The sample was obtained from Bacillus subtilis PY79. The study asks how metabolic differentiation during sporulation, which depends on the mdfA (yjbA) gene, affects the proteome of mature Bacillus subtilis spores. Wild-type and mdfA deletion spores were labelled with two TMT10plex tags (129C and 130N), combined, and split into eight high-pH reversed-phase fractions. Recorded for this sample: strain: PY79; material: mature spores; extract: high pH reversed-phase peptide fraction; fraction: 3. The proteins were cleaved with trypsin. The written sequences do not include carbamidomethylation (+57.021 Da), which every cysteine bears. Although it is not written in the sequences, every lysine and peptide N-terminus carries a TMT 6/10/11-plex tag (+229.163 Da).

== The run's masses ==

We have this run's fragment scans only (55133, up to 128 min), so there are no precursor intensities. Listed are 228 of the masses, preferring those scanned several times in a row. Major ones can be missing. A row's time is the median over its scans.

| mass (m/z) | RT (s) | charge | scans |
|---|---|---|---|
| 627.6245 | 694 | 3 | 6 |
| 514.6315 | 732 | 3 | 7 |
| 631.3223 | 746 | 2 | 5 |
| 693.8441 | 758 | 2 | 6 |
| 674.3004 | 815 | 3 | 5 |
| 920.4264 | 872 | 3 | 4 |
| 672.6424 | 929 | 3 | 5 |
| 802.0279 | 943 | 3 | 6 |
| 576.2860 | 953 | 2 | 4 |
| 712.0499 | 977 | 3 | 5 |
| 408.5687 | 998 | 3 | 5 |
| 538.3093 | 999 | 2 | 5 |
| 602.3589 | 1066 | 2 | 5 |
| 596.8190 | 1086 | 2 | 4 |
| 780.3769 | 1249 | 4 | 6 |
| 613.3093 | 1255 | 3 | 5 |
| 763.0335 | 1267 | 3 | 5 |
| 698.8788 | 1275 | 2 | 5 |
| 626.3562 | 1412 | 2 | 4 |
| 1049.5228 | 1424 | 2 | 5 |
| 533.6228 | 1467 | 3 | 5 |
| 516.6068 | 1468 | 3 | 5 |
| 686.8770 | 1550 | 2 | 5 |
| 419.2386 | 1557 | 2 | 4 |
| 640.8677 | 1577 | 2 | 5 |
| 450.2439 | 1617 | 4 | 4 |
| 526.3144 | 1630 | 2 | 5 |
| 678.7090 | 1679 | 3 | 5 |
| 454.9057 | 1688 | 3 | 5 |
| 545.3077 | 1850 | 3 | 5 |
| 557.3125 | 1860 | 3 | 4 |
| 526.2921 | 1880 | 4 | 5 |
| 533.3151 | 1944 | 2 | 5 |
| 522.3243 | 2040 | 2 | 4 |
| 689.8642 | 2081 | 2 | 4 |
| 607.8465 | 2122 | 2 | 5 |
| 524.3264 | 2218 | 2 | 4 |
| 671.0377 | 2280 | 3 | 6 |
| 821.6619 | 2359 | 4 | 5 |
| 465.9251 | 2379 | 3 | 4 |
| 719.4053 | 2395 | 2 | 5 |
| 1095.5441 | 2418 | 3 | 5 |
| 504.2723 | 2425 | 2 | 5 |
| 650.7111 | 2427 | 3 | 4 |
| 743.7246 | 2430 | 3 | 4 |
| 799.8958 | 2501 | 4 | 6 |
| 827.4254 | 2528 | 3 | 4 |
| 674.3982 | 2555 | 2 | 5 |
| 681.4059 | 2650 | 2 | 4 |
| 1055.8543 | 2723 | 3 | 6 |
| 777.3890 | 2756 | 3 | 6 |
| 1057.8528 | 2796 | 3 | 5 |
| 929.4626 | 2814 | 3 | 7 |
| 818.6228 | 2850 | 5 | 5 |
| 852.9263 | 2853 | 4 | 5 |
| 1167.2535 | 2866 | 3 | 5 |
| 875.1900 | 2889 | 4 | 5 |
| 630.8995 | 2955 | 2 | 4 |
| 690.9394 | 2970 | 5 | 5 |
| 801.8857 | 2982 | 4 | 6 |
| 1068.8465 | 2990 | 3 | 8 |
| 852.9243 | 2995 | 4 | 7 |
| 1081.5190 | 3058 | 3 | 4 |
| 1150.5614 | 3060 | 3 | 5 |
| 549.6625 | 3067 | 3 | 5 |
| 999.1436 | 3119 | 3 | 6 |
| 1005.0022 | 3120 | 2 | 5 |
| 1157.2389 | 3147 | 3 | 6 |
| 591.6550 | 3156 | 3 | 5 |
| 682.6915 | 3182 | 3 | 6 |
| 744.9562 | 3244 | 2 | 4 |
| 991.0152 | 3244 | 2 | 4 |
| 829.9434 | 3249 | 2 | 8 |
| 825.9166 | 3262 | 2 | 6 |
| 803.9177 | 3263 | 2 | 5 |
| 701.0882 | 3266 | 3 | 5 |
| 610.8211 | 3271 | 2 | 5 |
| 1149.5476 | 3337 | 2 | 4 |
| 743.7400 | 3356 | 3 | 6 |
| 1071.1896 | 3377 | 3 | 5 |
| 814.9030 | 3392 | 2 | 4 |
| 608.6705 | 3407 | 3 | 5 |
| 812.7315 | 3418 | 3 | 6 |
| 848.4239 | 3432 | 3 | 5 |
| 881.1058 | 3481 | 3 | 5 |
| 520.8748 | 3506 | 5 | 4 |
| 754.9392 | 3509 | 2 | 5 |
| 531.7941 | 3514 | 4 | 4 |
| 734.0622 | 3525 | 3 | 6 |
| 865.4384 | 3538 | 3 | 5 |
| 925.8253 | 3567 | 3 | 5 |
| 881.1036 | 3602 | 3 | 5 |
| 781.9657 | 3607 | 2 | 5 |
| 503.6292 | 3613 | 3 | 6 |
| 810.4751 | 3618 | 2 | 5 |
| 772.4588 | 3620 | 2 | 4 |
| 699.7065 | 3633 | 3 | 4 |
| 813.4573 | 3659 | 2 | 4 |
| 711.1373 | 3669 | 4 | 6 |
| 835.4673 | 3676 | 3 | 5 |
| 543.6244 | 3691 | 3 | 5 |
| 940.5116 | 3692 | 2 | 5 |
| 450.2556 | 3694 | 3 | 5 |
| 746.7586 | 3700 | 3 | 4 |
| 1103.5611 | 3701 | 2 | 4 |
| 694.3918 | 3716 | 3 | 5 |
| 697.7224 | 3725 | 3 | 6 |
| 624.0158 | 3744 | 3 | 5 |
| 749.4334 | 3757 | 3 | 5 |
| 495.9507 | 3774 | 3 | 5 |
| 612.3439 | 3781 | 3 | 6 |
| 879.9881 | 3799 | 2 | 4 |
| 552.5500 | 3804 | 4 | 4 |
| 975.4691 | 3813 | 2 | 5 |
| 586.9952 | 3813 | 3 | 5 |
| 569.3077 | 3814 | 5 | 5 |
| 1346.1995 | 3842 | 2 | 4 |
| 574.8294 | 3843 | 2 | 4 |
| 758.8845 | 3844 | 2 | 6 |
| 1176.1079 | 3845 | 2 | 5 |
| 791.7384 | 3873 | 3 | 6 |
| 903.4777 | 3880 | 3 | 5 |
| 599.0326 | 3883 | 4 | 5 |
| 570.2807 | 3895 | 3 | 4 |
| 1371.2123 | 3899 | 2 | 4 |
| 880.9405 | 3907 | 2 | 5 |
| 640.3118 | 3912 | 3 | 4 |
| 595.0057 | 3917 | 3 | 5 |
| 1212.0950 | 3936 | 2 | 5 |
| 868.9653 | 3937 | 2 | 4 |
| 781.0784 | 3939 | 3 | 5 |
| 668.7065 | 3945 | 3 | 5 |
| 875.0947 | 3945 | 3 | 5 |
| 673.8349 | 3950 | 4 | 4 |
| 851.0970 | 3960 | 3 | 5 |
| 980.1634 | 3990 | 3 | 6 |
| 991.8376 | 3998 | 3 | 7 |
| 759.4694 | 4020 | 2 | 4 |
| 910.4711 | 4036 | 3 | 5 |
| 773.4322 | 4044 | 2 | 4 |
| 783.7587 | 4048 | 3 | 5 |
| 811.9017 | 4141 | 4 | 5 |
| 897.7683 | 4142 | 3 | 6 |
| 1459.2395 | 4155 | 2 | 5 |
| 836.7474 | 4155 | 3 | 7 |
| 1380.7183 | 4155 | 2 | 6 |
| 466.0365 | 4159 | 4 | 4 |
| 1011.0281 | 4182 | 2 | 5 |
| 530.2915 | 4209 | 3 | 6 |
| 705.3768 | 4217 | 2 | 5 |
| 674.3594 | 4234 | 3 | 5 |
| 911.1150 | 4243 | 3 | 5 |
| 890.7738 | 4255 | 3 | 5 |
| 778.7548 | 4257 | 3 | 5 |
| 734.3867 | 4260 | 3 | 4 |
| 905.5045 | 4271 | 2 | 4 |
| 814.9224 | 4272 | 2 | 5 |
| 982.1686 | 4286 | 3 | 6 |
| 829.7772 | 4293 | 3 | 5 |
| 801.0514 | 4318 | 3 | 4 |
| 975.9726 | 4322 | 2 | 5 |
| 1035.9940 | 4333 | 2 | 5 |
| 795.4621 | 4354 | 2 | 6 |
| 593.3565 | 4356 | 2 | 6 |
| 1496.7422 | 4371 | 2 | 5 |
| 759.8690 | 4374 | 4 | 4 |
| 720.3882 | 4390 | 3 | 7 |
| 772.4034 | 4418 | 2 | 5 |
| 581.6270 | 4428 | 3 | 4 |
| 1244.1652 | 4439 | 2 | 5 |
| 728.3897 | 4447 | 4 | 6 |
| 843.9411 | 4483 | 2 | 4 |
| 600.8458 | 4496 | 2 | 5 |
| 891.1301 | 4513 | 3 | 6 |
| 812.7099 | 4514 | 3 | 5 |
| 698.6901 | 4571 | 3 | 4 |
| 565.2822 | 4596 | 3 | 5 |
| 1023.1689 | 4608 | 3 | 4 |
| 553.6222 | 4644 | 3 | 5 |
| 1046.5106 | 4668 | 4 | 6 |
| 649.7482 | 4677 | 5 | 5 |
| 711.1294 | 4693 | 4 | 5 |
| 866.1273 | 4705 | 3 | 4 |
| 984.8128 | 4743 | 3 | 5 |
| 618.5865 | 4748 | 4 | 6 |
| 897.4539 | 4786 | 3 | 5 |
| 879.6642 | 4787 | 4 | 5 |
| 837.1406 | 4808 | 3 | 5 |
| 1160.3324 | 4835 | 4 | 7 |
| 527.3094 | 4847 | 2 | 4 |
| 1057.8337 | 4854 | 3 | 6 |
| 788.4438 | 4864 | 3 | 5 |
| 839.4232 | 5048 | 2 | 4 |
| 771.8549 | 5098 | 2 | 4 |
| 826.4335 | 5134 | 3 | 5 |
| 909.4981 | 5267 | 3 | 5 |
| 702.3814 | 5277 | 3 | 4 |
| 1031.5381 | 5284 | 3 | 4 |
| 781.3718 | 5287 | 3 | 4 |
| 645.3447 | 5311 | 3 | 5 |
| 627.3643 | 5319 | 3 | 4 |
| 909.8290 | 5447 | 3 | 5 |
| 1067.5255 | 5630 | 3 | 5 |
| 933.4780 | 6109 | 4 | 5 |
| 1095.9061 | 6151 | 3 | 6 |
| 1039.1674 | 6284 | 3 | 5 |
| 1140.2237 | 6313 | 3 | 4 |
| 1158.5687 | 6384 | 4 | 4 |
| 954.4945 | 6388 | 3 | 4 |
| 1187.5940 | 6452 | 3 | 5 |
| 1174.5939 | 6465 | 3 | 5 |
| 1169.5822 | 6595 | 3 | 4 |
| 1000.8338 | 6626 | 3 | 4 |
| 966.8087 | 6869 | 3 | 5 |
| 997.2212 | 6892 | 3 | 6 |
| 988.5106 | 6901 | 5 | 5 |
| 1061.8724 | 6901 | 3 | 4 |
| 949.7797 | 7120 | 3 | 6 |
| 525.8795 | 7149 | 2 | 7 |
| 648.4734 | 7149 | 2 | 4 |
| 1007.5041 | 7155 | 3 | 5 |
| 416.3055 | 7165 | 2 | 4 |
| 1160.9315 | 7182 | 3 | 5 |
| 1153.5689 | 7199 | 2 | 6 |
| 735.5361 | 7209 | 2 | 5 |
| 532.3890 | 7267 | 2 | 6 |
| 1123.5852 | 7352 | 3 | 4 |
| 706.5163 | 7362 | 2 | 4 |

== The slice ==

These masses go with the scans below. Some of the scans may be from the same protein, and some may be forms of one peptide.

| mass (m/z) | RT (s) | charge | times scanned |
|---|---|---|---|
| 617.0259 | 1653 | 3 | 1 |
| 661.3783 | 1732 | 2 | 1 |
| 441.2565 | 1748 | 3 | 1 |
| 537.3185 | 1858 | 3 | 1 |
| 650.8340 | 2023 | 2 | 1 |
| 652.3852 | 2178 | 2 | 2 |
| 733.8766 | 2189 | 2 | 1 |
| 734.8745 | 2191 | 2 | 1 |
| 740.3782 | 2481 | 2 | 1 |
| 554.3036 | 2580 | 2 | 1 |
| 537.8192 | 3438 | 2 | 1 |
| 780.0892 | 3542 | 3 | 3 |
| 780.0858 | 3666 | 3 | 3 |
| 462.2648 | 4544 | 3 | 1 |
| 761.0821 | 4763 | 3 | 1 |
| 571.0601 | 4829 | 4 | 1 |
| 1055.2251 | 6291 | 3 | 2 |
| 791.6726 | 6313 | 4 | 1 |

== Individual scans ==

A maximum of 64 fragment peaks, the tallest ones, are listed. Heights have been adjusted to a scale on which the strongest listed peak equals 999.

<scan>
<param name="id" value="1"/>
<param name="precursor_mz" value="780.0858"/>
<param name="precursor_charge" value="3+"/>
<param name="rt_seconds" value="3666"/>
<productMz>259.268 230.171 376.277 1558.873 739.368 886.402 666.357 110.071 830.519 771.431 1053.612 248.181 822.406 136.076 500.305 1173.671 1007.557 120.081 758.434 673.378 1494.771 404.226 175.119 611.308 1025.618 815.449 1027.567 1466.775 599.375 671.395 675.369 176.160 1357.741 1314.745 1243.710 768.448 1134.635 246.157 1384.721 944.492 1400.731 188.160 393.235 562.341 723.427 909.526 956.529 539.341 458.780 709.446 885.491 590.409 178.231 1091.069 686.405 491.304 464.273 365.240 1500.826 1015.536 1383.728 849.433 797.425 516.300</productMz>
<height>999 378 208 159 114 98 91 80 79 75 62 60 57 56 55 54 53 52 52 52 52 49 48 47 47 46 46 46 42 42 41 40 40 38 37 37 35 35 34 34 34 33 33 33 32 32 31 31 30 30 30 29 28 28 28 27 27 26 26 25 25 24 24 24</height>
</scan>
Matched peaks: 230.171: cleaved tag, 739.368: b8-NH3++, 666.357: b7++, 110.071: immonium H, 1053.612: b5+, 136.076: immonium Y, 1007.557: y9+, 1494.771: b8+, 404.226: y4+, 175.119: y1+, 1025.618: a5+, 1466.775: a8+, 458.780: b4++, 797.425: b9++
Candidates, best first: {"AKEEHYDYVILDTAGR": 0.90}

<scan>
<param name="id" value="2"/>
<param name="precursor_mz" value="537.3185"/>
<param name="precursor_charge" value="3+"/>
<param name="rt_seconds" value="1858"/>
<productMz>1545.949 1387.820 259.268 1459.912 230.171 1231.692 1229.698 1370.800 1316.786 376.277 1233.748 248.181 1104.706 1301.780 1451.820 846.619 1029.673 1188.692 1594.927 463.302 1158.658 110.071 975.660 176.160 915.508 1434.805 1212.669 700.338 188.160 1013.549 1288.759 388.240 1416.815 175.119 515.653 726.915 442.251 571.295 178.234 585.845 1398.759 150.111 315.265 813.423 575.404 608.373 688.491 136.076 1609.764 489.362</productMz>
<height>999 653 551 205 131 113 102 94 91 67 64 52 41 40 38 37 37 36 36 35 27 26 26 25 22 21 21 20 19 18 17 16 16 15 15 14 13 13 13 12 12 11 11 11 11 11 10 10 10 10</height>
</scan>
Matched peaks: 230.171: cleaved tag, 376.277: y1+, 1233.748: y6+, 1104.706: y5+, 846.619: y3+, 975.660: y4+, 700.338: b4-CH4SO+, 442.251: b2-CH4SO+, 571.295: b3-CH4SO+, 813.423: b5-CH4SO+, 608.373: y6-H2O++
Candidates, best first: {"M[Oxidation]EEELKK": 0.90}

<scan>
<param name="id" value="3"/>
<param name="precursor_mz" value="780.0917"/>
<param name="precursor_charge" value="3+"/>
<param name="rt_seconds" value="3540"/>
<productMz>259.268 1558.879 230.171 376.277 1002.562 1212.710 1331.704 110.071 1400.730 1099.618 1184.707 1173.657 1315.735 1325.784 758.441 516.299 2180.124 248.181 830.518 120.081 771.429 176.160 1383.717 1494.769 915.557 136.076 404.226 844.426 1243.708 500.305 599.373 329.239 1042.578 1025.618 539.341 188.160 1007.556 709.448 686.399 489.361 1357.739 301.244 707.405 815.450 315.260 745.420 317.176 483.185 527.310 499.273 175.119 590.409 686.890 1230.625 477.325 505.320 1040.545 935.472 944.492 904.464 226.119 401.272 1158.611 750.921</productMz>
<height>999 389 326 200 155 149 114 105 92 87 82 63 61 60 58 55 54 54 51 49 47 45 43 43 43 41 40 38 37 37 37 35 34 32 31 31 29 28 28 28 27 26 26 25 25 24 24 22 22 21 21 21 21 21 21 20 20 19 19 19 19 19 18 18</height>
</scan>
Same precursor as scan 1, but 2 min earlier. The peaks in common include that scan's b8+, y1+, y4+ and y9+.
Matched peaks: 230.171: cleaved tag, 1331.704: b7+, 110.071: immonium H, 1494.769: b8+, 136.076: immonium Y, 404.226: y4+, 1007.556: y9+, 745.420: y7+, 527.310: b5++, 175.119: y1+
Candidates, best first: {"AKEEHYDYVILDTAGR": 0.90}

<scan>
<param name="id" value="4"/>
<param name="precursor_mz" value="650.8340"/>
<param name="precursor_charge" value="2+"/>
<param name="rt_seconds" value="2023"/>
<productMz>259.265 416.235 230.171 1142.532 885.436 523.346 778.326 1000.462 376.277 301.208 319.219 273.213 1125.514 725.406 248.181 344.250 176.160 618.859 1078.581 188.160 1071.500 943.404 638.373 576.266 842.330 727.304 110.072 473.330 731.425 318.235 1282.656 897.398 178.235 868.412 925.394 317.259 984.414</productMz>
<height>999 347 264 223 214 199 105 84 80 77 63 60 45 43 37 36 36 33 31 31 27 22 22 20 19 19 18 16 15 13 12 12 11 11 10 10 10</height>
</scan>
Matched peaks: nothing assigned
Candidates, best first: unassigned

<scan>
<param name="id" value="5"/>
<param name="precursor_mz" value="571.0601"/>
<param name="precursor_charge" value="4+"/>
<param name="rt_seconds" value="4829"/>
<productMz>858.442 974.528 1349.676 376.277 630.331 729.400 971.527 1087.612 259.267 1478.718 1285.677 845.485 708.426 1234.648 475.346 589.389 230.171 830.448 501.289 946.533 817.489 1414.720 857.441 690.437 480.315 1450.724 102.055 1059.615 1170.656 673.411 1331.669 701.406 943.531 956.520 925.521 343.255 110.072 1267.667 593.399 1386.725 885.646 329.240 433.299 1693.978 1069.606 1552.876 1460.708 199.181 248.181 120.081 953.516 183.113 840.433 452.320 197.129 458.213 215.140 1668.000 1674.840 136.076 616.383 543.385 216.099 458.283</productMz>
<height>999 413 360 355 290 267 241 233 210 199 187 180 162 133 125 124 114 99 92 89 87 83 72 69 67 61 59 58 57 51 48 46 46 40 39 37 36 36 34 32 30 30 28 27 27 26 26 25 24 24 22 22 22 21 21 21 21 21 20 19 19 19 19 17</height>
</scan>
Matched peaks: 974.528: b6+, 1349.676: b9+, 376.277: y1+, 1087.612: b7+, 1478.718: b10+, 1285.677: b9-CH4SO+, 845.485: b5+, 708.426: b4+, 1234.648: b8+, 475.346: y2+, 589.389: y3+, 230.171: cleaved tag, 946.533: a6+, 817.489: a5+, 1414.720: b10-CH4SO+, 690.437: y4+, 480.315: b2+, 1450.724: a10+, 102.055: immonium E, 1059.615: a7+, 1170.656: b8-CH4SO+, 673.411: y4-NH3+, 1331.669: b9-H2O+, 956.520: b6-H2O+, 343.255: b1+, 110.072: immonium H, 593.399: b3+, 1069.606: b7-H2O+, 1460.708: b10-H2O+, 452.320: a2+, 197.129: internal LT-H2O, 215.140: internal LT, 1674.840: b12-H2O+, 216.099: internal TN
Candidates, best first: {"LHIDHELM[Oxidation]DELTNVK": 0.99}

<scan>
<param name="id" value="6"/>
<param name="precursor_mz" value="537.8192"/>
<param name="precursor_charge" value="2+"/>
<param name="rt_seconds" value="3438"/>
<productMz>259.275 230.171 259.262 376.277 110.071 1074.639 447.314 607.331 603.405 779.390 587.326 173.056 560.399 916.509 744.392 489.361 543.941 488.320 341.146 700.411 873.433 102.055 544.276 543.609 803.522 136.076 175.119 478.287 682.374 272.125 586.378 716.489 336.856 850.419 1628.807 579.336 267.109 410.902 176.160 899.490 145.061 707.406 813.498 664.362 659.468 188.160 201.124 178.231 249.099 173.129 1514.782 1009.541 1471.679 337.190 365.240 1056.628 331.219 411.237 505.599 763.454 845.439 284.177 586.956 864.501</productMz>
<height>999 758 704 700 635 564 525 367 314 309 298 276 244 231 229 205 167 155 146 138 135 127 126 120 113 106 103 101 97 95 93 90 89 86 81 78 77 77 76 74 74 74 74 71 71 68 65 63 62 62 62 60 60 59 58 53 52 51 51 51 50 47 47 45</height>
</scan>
Matched peaks: 230.171: cleaved tag, 1074.639: precursor+, 587.326: b3+, 488.320: y4+, 700.411: b4+, 102.055: immonium E, 175.119: y1+, 813.498: b5+
Candidates, best first: {"LEDIISR": 0.85}

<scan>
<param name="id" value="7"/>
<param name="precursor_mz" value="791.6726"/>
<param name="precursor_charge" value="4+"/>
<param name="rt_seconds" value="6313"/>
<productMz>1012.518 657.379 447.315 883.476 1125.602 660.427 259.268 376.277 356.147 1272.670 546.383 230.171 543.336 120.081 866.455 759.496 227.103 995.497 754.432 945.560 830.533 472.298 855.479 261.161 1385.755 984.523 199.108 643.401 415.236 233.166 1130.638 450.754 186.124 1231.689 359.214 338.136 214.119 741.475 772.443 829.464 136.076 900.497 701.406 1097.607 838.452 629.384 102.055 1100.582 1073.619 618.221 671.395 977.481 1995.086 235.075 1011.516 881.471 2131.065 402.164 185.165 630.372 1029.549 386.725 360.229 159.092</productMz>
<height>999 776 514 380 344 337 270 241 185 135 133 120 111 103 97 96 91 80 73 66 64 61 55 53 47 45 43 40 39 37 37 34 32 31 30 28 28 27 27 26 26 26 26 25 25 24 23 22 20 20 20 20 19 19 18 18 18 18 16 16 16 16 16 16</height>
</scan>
Matched peaks: 1012.518: b7+, 657.379: b4+, 447.315: y2+, 883.476: b6+, 1125.602: b8+, 660.427: y4+, 376.277: y1+, 356.147: internal PEE, 1272.670: b9+, 546.383: y3+, 230.171: cleaved tag, 543.336: b3+, 120.081: immonium F, 866.455: b6-NH3+, 759.496: y5+, 227.103: internal PE, 995.497: b7-NH3+, 754.432: b5+, 945.560: y7+, 830.533: y6+, 472.298: b2+, 855.479: a6+, 261.161: internal IF, 1385.755: b10+, 984.523: a7+, 199.108: internal PE-CO, 643.401: y4-NH3+, 233.166: internal IF-CO, 1130.638: y9+, 186.124: internal VN-CO, 1231.689: y10+, 359.214: b1+, 338.136: internal PEE-H2O, 214.119: internal VN, 1097.607: a8+, 629.384: a4+, 102.055: immonium E, 1073.619: y8+, 235.075: internal SM[Oxidation], 402.164: internal TGQD, 360.229: internal FLV
Candidates, best first: {"EIANPEEIFLVVDSM[Oxidation]TGQDAVNVAK": 0.99}

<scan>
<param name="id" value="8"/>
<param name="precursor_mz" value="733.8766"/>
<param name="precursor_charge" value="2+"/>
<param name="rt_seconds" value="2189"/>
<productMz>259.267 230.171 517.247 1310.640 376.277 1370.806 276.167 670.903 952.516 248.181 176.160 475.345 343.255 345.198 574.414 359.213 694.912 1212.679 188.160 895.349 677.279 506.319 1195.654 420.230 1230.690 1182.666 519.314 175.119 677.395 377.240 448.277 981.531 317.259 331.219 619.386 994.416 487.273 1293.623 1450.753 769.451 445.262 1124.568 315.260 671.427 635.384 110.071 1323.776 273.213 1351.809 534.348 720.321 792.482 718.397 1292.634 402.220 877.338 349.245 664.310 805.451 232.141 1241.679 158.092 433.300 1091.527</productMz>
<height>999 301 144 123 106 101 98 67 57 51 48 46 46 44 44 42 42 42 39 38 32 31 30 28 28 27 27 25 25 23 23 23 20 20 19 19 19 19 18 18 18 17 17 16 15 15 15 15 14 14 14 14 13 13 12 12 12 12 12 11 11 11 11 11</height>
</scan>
Matched peaks: 230.171: cleaved tag, 276.167: y2+, 519.314: b3+, 175.119: y1+, 377.240: b1+, 448.277: b2+, 1292.634: b11+, 349.245: a1+, 158.092: y1-NH3+
Candidates, best first: {"FAAVGEGTNDTR": 0.90}

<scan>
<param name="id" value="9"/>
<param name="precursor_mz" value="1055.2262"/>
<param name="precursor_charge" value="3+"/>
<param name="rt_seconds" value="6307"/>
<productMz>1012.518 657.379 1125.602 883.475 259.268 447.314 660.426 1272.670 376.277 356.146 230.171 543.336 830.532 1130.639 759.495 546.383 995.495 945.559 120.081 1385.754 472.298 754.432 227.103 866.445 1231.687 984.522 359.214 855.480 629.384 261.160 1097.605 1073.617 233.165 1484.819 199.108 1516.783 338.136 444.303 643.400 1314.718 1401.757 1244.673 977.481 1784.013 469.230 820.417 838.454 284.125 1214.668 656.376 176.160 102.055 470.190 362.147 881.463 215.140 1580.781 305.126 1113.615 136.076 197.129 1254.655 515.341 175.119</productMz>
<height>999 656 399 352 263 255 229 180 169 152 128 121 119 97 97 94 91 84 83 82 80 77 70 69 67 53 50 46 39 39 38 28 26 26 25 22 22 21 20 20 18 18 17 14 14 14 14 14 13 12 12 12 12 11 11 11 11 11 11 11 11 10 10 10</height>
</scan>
The same neutral mass as scan 7, in a different charge state and at about the same time. Recurring here: scan 7's y3+, y4+, y5+, y6+, y7+, y8+, y9+ and y10+.
Matched peaks: 1012.518: b7+, 657.379: b4+, 1125.602: b8+, 883.475: b6+, 447.314: y2+, 660.426: y4+, 1272.670: b9+, 376.277: y1+, 356.146: internal PEE, 230.171: cleaved tag, 543.336: b3+, 830.532: y6+, 1130.639: y9+, 759.495: y5+, 546.383: y3+, 995.495: b7-NH3+, 945.559: y7+, 120.081: immonium F, 1385.754: b10+, 472.298: b2+, 754.432: b5+, 227.103: internal PE, 866.445: b6-NH3+, 1231.687: y10+, 984.522: a7+, 359.214: b1+, 855.480: a6+, 629.384: a4+, 261.160: internal IF, 1097.605: a8+, 1073.617: y8+, 233.165: internal IF-CO, 1484.819: b11+, 199.108: internal PE-CO, 1516.783: y13-CH4SO+, 338.136: internal PEE-H2O, 444.303: a2+, 643.400: y4-NH3+, 1314.718: y11-CH4SO+, 1401.757: y12-CH4SO+, 1244.673: a9+, 469.230: internal PEEI, 1214.668: y10-NH3+, 102.055: immonium E, 470.190: internal NPEE, 1580.781: y13+, 1113.615: y9-NH3+, 1254.655: b9-H2O+, 515.341: a3+
Candidates, best first: {"EIANPEEIFLVVDSM[Oxidation]TGQDAVNVAK": 0.99}

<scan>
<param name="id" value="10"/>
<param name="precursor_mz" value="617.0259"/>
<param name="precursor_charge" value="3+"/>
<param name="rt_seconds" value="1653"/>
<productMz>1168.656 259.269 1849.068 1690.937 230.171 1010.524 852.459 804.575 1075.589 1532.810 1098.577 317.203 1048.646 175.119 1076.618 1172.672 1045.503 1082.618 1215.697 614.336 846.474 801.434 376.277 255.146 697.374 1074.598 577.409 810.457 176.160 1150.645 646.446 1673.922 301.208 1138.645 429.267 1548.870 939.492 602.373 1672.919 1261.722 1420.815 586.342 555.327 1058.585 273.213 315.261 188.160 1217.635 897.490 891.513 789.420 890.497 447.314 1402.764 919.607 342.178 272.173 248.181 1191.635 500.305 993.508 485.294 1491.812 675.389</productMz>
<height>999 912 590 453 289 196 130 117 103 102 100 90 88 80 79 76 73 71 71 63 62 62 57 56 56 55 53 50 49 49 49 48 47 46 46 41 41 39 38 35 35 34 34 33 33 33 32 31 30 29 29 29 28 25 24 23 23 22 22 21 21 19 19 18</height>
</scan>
Matched peaks: 1849.068: precursor+, 230.171: cleaved tag, 804.575: y3+, 1048.646: y5+, 1045.503: b8+, 801.434: b6+, 376.277: y1+, 301.208: b1+, 429.267: b2+, 1548.870: y10+, 1420.815: y9+, 273.213: a1+, 447.314: y2+, 1402.764: b9+, 919.607: y4+, 500.305: b3+, 675.389: y8++
Candidates, best first: {"AQASVDEDKAK": 0.90}

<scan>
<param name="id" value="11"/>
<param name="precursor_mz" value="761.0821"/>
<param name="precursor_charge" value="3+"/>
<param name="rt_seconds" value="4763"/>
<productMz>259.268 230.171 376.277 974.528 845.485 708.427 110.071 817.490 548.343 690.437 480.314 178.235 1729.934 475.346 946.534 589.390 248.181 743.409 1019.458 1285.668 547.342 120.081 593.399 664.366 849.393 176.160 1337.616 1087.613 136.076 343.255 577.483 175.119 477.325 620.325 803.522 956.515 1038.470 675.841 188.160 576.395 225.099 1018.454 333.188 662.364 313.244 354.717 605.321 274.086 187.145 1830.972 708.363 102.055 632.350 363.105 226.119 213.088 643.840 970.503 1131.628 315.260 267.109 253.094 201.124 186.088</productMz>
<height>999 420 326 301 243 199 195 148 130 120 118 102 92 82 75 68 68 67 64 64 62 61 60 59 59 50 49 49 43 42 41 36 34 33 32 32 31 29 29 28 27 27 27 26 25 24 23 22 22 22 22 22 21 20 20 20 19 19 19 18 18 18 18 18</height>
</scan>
The same neutral mass as scan 5, at another charge. The peaks in common include that scan's b4+, b5+, b6+, b7+, y1+, y2+, y3+ and y4+.
Matched peaks: 230.171: cleaved tag, 376.277: y1+, 974.528: b6+, 845.485: b5+, 708.427: b4+, 110.071: immonium H, 817.490: a5+, 690.437: y4+, 480.314: b2+, 475.346: y2+, 946.534: a6+, 589.390: y3+, 593.399: b3+, 1087.613: b7+, 343.255: b1+, 803.522: y5+, 956.515: b6-H2O+, 354.717: b4++, 102.055: immonium E, 315.260: a1+
Candidates, best first: {"LHIDHELM[Oxidation]DELTNVK": 0.99}

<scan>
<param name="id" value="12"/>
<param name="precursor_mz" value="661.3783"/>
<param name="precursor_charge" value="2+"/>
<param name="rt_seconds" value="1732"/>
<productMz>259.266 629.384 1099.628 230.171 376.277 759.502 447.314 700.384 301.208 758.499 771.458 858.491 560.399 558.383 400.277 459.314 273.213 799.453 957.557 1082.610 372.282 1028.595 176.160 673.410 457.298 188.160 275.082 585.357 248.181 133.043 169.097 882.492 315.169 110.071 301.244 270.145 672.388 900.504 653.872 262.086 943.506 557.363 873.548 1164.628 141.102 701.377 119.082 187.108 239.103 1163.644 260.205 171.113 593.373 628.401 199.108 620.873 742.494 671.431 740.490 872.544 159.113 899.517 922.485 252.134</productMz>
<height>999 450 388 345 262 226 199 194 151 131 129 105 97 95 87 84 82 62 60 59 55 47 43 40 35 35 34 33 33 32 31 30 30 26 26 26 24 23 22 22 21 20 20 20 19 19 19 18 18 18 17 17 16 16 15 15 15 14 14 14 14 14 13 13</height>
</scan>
Matched peaks: 629.384: precursor-CH4SO++, 230.171: cleaved tag, 376.277: y1+, 700.384: b5+, 301.208: b1+, 771.458: a6+, 858.491: y6-CH4SO+, 558.383: y3-CH4SO+, 400.277: b2+, 459.314: y2-CH4SO+, 273.213: a1+, 799.453: b6+, 957.557: y7-CH4SO+, 372.282: a2+, 673.410: y4-CH4SO+, 457.298: b3+, 585.357: b4+, 882.492: b7-CH4SO+, 672.388: a5+, 557.363: a4+, 922.485: y6+
Candidates, best first: {"AVGQDVM[Oxidation]K": 0.99}

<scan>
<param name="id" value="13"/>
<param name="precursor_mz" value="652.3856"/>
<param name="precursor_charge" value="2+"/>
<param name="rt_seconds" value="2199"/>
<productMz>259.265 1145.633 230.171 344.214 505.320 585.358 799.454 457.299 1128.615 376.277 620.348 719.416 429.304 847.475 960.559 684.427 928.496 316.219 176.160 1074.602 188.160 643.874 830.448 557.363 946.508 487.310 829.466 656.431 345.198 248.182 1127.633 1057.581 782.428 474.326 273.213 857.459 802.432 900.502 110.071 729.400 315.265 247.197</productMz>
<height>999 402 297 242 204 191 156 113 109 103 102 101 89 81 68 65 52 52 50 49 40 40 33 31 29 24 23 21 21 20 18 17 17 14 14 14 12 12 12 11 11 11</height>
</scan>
Matched peaks: 230.171: cleaved tag, 344.214: b1+, 505.320: y2+, 585.358: b3+, 799.454: b5+, 457.299: b2+, 376.277: y1+, 620.348: y3+, 719.416: y4+, 429.304: a2+, 847.475: y5+, 960.559: y6+, 684.427: b4+, 928.496: b6+, 316.219: a1+, 643.874: precursor-NH3++, 830.448: y5-NH3+, 557.363: a3+, 487.310: y2-H2O+, 829.466: y5-H2O+, 656.431: a4+, 782.428: b5-NH3+, 900.502: a6+
Candidates, best first: {"NIQVDEK": 0.99}

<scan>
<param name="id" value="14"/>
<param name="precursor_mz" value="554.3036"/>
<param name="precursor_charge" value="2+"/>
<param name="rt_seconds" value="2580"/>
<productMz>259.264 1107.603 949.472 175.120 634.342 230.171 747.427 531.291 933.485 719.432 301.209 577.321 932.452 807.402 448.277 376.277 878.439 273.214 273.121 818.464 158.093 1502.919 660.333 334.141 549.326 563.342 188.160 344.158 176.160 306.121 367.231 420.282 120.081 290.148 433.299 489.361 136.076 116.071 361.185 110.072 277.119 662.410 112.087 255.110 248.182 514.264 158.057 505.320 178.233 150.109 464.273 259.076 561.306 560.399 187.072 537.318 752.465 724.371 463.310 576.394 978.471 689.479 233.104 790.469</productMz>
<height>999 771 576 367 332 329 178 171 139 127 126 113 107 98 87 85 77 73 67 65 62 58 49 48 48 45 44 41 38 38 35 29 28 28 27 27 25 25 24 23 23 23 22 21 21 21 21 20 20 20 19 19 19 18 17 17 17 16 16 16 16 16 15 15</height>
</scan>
Matched peaks: 1107.603: precursor+, 175.120: y1+, 634.342: b4+, 230.171: cleaved tag, 747.427: b5+, 531.291: y5+, 933.485: b7+, 719.432: a5+, 301.209: b1+, 577.321: b3+, 807.402: y7+, 448.277: b2+, 273.214: a1+, 273.121: y2-NH3+, 818.464: b6+, 158.093: y1-NH3+, 660.333: y6+, 334.141: internal FEG, 549.326: a3+, 344.158: y3-NH3+, 420.282: a2+, 120.081: immonium F, 290.148: y2+, 361.185: y3+, 112.087: immonium R-NH3, 514.264: y5-NH3+, 790.469: a6+
Candidates, best first: {"AFEGLADR": 0.99}

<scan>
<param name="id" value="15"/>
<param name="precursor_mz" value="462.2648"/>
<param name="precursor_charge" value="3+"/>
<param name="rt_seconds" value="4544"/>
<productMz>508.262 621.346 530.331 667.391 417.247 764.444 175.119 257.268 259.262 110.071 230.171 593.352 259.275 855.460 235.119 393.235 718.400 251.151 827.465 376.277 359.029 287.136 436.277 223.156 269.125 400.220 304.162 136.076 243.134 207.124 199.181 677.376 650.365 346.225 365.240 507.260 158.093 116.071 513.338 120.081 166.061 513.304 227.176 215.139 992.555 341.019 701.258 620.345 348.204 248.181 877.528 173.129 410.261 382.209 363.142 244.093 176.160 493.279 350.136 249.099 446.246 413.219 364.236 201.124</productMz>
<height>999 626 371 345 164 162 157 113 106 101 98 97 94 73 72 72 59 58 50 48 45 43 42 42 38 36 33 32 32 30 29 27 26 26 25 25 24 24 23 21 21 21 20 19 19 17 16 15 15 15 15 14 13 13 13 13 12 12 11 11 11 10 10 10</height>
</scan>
Matched peaks: 508.262: b2+, 621.346: b3+, 530.331: y4+, 667.391: y5+, 417.247: y3+, 764.444: y6+, 175.119: y1+, 110.071: immonium H, 230.171: cleaved tag, 593.352: a3+, 855.460: b5+, 235.119: internal PH, 393.235: b1+, 718.400: b4+, 251.151: internal HL, 827.465: a5+, 287.136: y2-NH3+, 223.156: internal HL-CO, 400.220: y3-NH3+, 304.162: y2+, 136.076: immonium Y, 243.134: internal LE, 207.124: internal PH-CO, 199.181: internal LL-CO, 650.365: y5-NH3+, 365.240: a1+, 158.093: y1-NH3+, 513.304: y4-NH3+, 227.176: internal LL, 215.139: internal LE-CO, 992.555: y8+, 348.204: internal LPH, 877.528: y7+, 493.279: internal HLLE, 364.236: internal HLL
Candidates, best first: {"YDLPHLLER": 0.99}

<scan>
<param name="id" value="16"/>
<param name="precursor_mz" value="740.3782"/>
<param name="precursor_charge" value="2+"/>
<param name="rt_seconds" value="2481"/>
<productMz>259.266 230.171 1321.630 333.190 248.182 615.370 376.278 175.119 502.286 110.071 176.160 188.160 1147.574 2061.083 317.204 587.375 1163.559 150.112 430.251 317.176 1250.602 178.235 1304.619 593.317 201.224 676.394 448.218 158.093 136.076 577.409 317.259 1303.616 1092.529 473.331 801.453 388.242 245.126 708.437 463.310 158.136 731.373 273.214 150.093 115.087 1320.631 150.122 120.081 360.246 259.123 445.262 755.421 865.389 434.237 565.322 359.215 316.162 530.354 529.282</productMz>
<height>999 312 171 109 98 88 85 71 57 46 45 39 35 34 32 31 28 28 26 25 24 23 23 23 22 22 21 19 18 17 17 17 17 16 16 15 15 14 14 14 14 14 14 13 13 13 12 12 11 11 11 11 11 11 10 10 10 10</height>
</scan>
Matched peaks: 230.171: cleaved tag, 333.190: y3+, 615.370: b5+, 175.119: y1+, 502.286: b4+, 317.204: b1+, 587.375: a5+, 448.218: y4+, 158.093: y1-NH3+, 801.453: b6+, 388.242: b2+, 245.126: y2-NH3+, 731.373: precursor-NH3++, 360.246: a2+, 445.262: b3+, 316.162: y3-NH3+
Candidates, best first: {"SAGGIWTEDASR as its M+1 isotope": 0.99}

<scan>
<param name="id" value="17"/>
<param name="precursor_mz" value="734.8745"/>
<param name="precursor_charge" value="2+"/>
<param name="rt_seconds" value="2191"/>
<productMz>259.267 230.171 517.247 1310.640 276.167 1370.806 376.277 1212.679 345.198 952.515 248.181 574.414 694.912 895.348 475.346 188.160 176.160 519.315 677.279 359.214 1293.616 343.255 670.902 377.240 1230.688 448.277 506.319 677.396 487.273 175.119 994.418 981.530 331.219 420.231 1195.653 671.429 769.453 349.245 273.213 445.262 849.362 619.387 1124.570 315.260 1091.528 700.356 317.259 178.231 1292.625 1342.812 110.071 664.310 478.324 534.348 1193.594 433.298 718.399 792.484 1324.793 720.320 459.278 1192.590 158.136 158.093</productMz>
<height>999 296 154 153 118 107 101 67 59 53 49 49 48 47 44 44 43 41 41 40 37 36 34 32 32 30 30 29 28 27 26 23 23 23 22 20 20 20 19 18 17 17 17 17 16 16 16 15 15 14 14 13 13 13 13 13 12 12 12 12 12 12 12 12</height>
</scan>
Matched peaks: 230.171: cleaved tag, 276.167: y2+, 519.315: b3+, 377.240: b1+, 448.277: b2+, 175.119: y1+, 349.245: a1+, 1292.625: b11+, 158.093: y1-NH3+
Candidates, best first: {"FAAVGEGTNDTR as its M+2 isotope": 0.60, "FAAVGEGTN[Deamidated]DTR as its M+1 isotope": 0.05}
Deamidation and a 13C precursor both add about 1 Da.

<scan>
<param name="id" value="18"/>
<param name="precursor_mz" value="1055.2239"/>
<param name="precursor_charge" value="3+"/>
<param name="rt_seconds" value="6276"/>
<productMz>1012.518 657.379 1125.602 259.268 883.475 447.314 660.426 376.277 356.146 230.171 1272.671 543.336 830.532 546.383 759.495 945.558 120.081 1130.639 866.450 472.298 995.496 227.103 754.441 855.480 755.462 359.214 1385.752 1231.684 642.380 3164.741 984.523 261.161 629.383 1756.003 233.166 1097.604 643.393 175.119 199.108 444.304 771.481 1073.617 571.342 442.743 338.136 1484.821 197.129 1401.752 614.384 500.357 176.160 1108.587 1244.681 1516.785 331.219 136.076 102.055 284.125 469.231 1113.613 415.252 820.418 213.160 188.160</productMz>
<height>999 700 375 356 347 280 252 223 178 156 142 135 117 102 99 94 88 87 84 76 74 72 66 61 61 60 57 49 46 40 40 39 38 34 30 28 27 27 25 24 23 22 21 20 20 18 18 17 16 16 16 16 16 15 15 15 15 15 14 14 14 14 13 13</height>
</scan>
Same precursor as scan 9. Shared peaks include that scan's y3+, y4+, y5+, y6+, y7+, y8+, y9+ and y10+.
Matched peaks: 1012.518: b7+, 657.379: b4+, 1125.602: b8+, 883.475: b6+, 447.314: y2+, 660.426: y4+, 376.277: y1+, 356.146: internal PEE, 230.171: cleaved tag, 1272.671: b9+, 543.336: b3+, 830.532: y6+, 546.383: y3+, 759.495: y5+, 945.558: y7+, 120.081: immonium F, 1130.639: y9+, 866.450: b6-NH3+, 472.298: b2+, 995.496: b7-NH3+, 227.103: internal PE, 855.480: a6+, 359.214: b1+, 1385.752: b10+, 1231.684: y10+, 984.523: a7+, 261.161: internal IF, 629.383: a4+, 233.166: internal IF-CO, 1097.604: a8+, 643.393: y4-NH3+, 199.108: internal PE-CO, 444.304: a2+, 1073.617: y8+, 338.136: internal PEE-H2O, 1484.821: b11+, 1401.752: y12-CH4SO+, 1244.681: a9+, 1516.785: y13-CH4SO+, 331.219: a1+, 102.055: immonium E, 469.231: internal PEEI, 1113.613: y9-NH3+, 213.160: internal LV
Candidates, best first: {"EIANPEEIFLVVDSM[Oxidation]TGQDAVNVAK": 0.99}

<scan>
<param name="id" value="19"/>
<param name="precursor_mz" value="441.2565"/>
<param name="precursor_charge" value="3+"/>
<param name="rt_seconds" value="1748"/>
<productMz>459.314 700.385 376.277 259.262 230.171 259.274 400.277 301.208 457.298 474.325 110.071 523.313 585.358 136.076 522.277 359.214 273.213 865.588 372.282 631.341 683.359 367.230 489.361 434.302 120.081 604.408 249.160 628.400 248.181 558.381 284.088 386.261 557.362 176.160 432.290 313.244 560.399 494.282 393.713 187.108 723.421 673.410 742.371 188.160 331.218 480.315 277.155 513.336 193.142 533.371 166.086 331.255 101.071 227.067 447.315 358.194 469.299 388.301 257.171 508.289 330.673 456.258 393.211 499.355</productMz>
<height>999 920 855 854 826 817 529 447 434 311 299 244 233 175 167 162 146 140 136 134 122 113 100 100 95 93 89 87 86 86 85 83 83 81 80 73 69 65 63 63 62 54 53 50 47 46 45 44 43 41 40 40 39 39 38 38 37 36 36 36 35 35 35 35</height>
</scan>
The same neutral mass as scan 12, in a different charge state and at about the same time. The peaks in common include that scan's b1+, b2+, b3+, b4+, b5+ and y1+.
Matched peaks: 459.314: y2-CH4SO+, 700.385: b5+, 376.277: y1+, 230.171: cleaved tag, 400.277: b2+, 301.208: b1+, 457.298: b3+, 523.313: y2+, 585.358: b4+, 273.213: a1+, 372.282: a2+, 683.359: b5-NH3+, 558.381: y3-CH4SO+, 557.362: a4+, 673.410: y4-CH4SO+, 101.071: immonium Q
Candidates, best first: {"AVGQDVM[Oxidation]K": 0.99}

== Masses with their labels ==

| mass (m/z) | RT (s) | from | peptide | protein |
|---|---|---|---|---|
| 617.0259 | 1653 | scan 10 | AQASVDEDKAK | ffh |
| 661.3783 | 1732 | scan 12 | AVGQDVM[Oxidation]K | ffh |
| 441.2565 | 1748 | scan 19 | AVGQDVM[Oxidation]K | ffh |
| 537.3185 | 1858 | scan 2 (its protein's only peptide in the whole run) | M[Oxidation]EEELKK | ywdI (rests on one peptide) |
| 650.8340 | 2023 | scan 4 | not assigned | - |
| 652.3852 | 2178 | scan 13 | NIQVDEK | ffh |
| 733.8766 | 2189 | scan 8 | FAAVGEGTNDTR | yceC |
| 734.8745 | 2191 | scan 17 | FAAVGEGTNDTR as its M+2 isotope (uncertain) | yceC, if the peptide is right |
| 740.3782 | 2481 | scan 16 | SAGGIWTEDASR as its M+1 isotope | cobB |
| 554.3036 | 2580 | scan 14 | AFEGLADR | ffh |
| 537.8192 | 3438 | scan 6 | LEDIISR | yceC |
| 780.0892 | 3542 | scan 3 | AKEEHYDYVILDTAGR | ffh |
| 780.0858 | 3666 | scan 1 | AKEEHYDYVILDTAGR | ffh |
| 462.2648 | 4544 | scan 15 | YDLPHLLER | cobB |
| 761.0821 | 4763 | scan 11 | LHIDHELM[Oxidation]DELTNVK | ffh |
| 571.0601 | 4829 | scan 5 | LHIDHELM[Oxidation]DELTNVK | ffh |
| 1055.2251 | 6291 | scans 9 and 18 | EIANPEEIFLVVDSM[Oxidation]TGQDAVNVAK | ffh |
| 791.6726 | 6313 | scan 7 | EIANPEEIFLVVDSM[Oxidation]TGQDAVNVAK | ffh |

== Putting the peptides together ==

- Scans 1, 3, 5, 7, 9, 10, 11, 12, 13, 14, 18 and 19: 7 peptides of Signal recognition particle protein (ffh, P37105). These scans cover residues 2-9, 60-67, 180-235, 308-318 and 365-371 of its 446 residues.
- Scans 6 and 8: 2 peptides of Stress response protein SCP2 (yceC, P81100). These scans cover residues 179-197 of its 199 residues. Scan 17 may belong here too.
- Scans 15 and 16: 2 peptides of NAD-dependent protein deacetylase (cobB, O07595). These scans cover residues 33-44 and 133-141 of its 247 residues.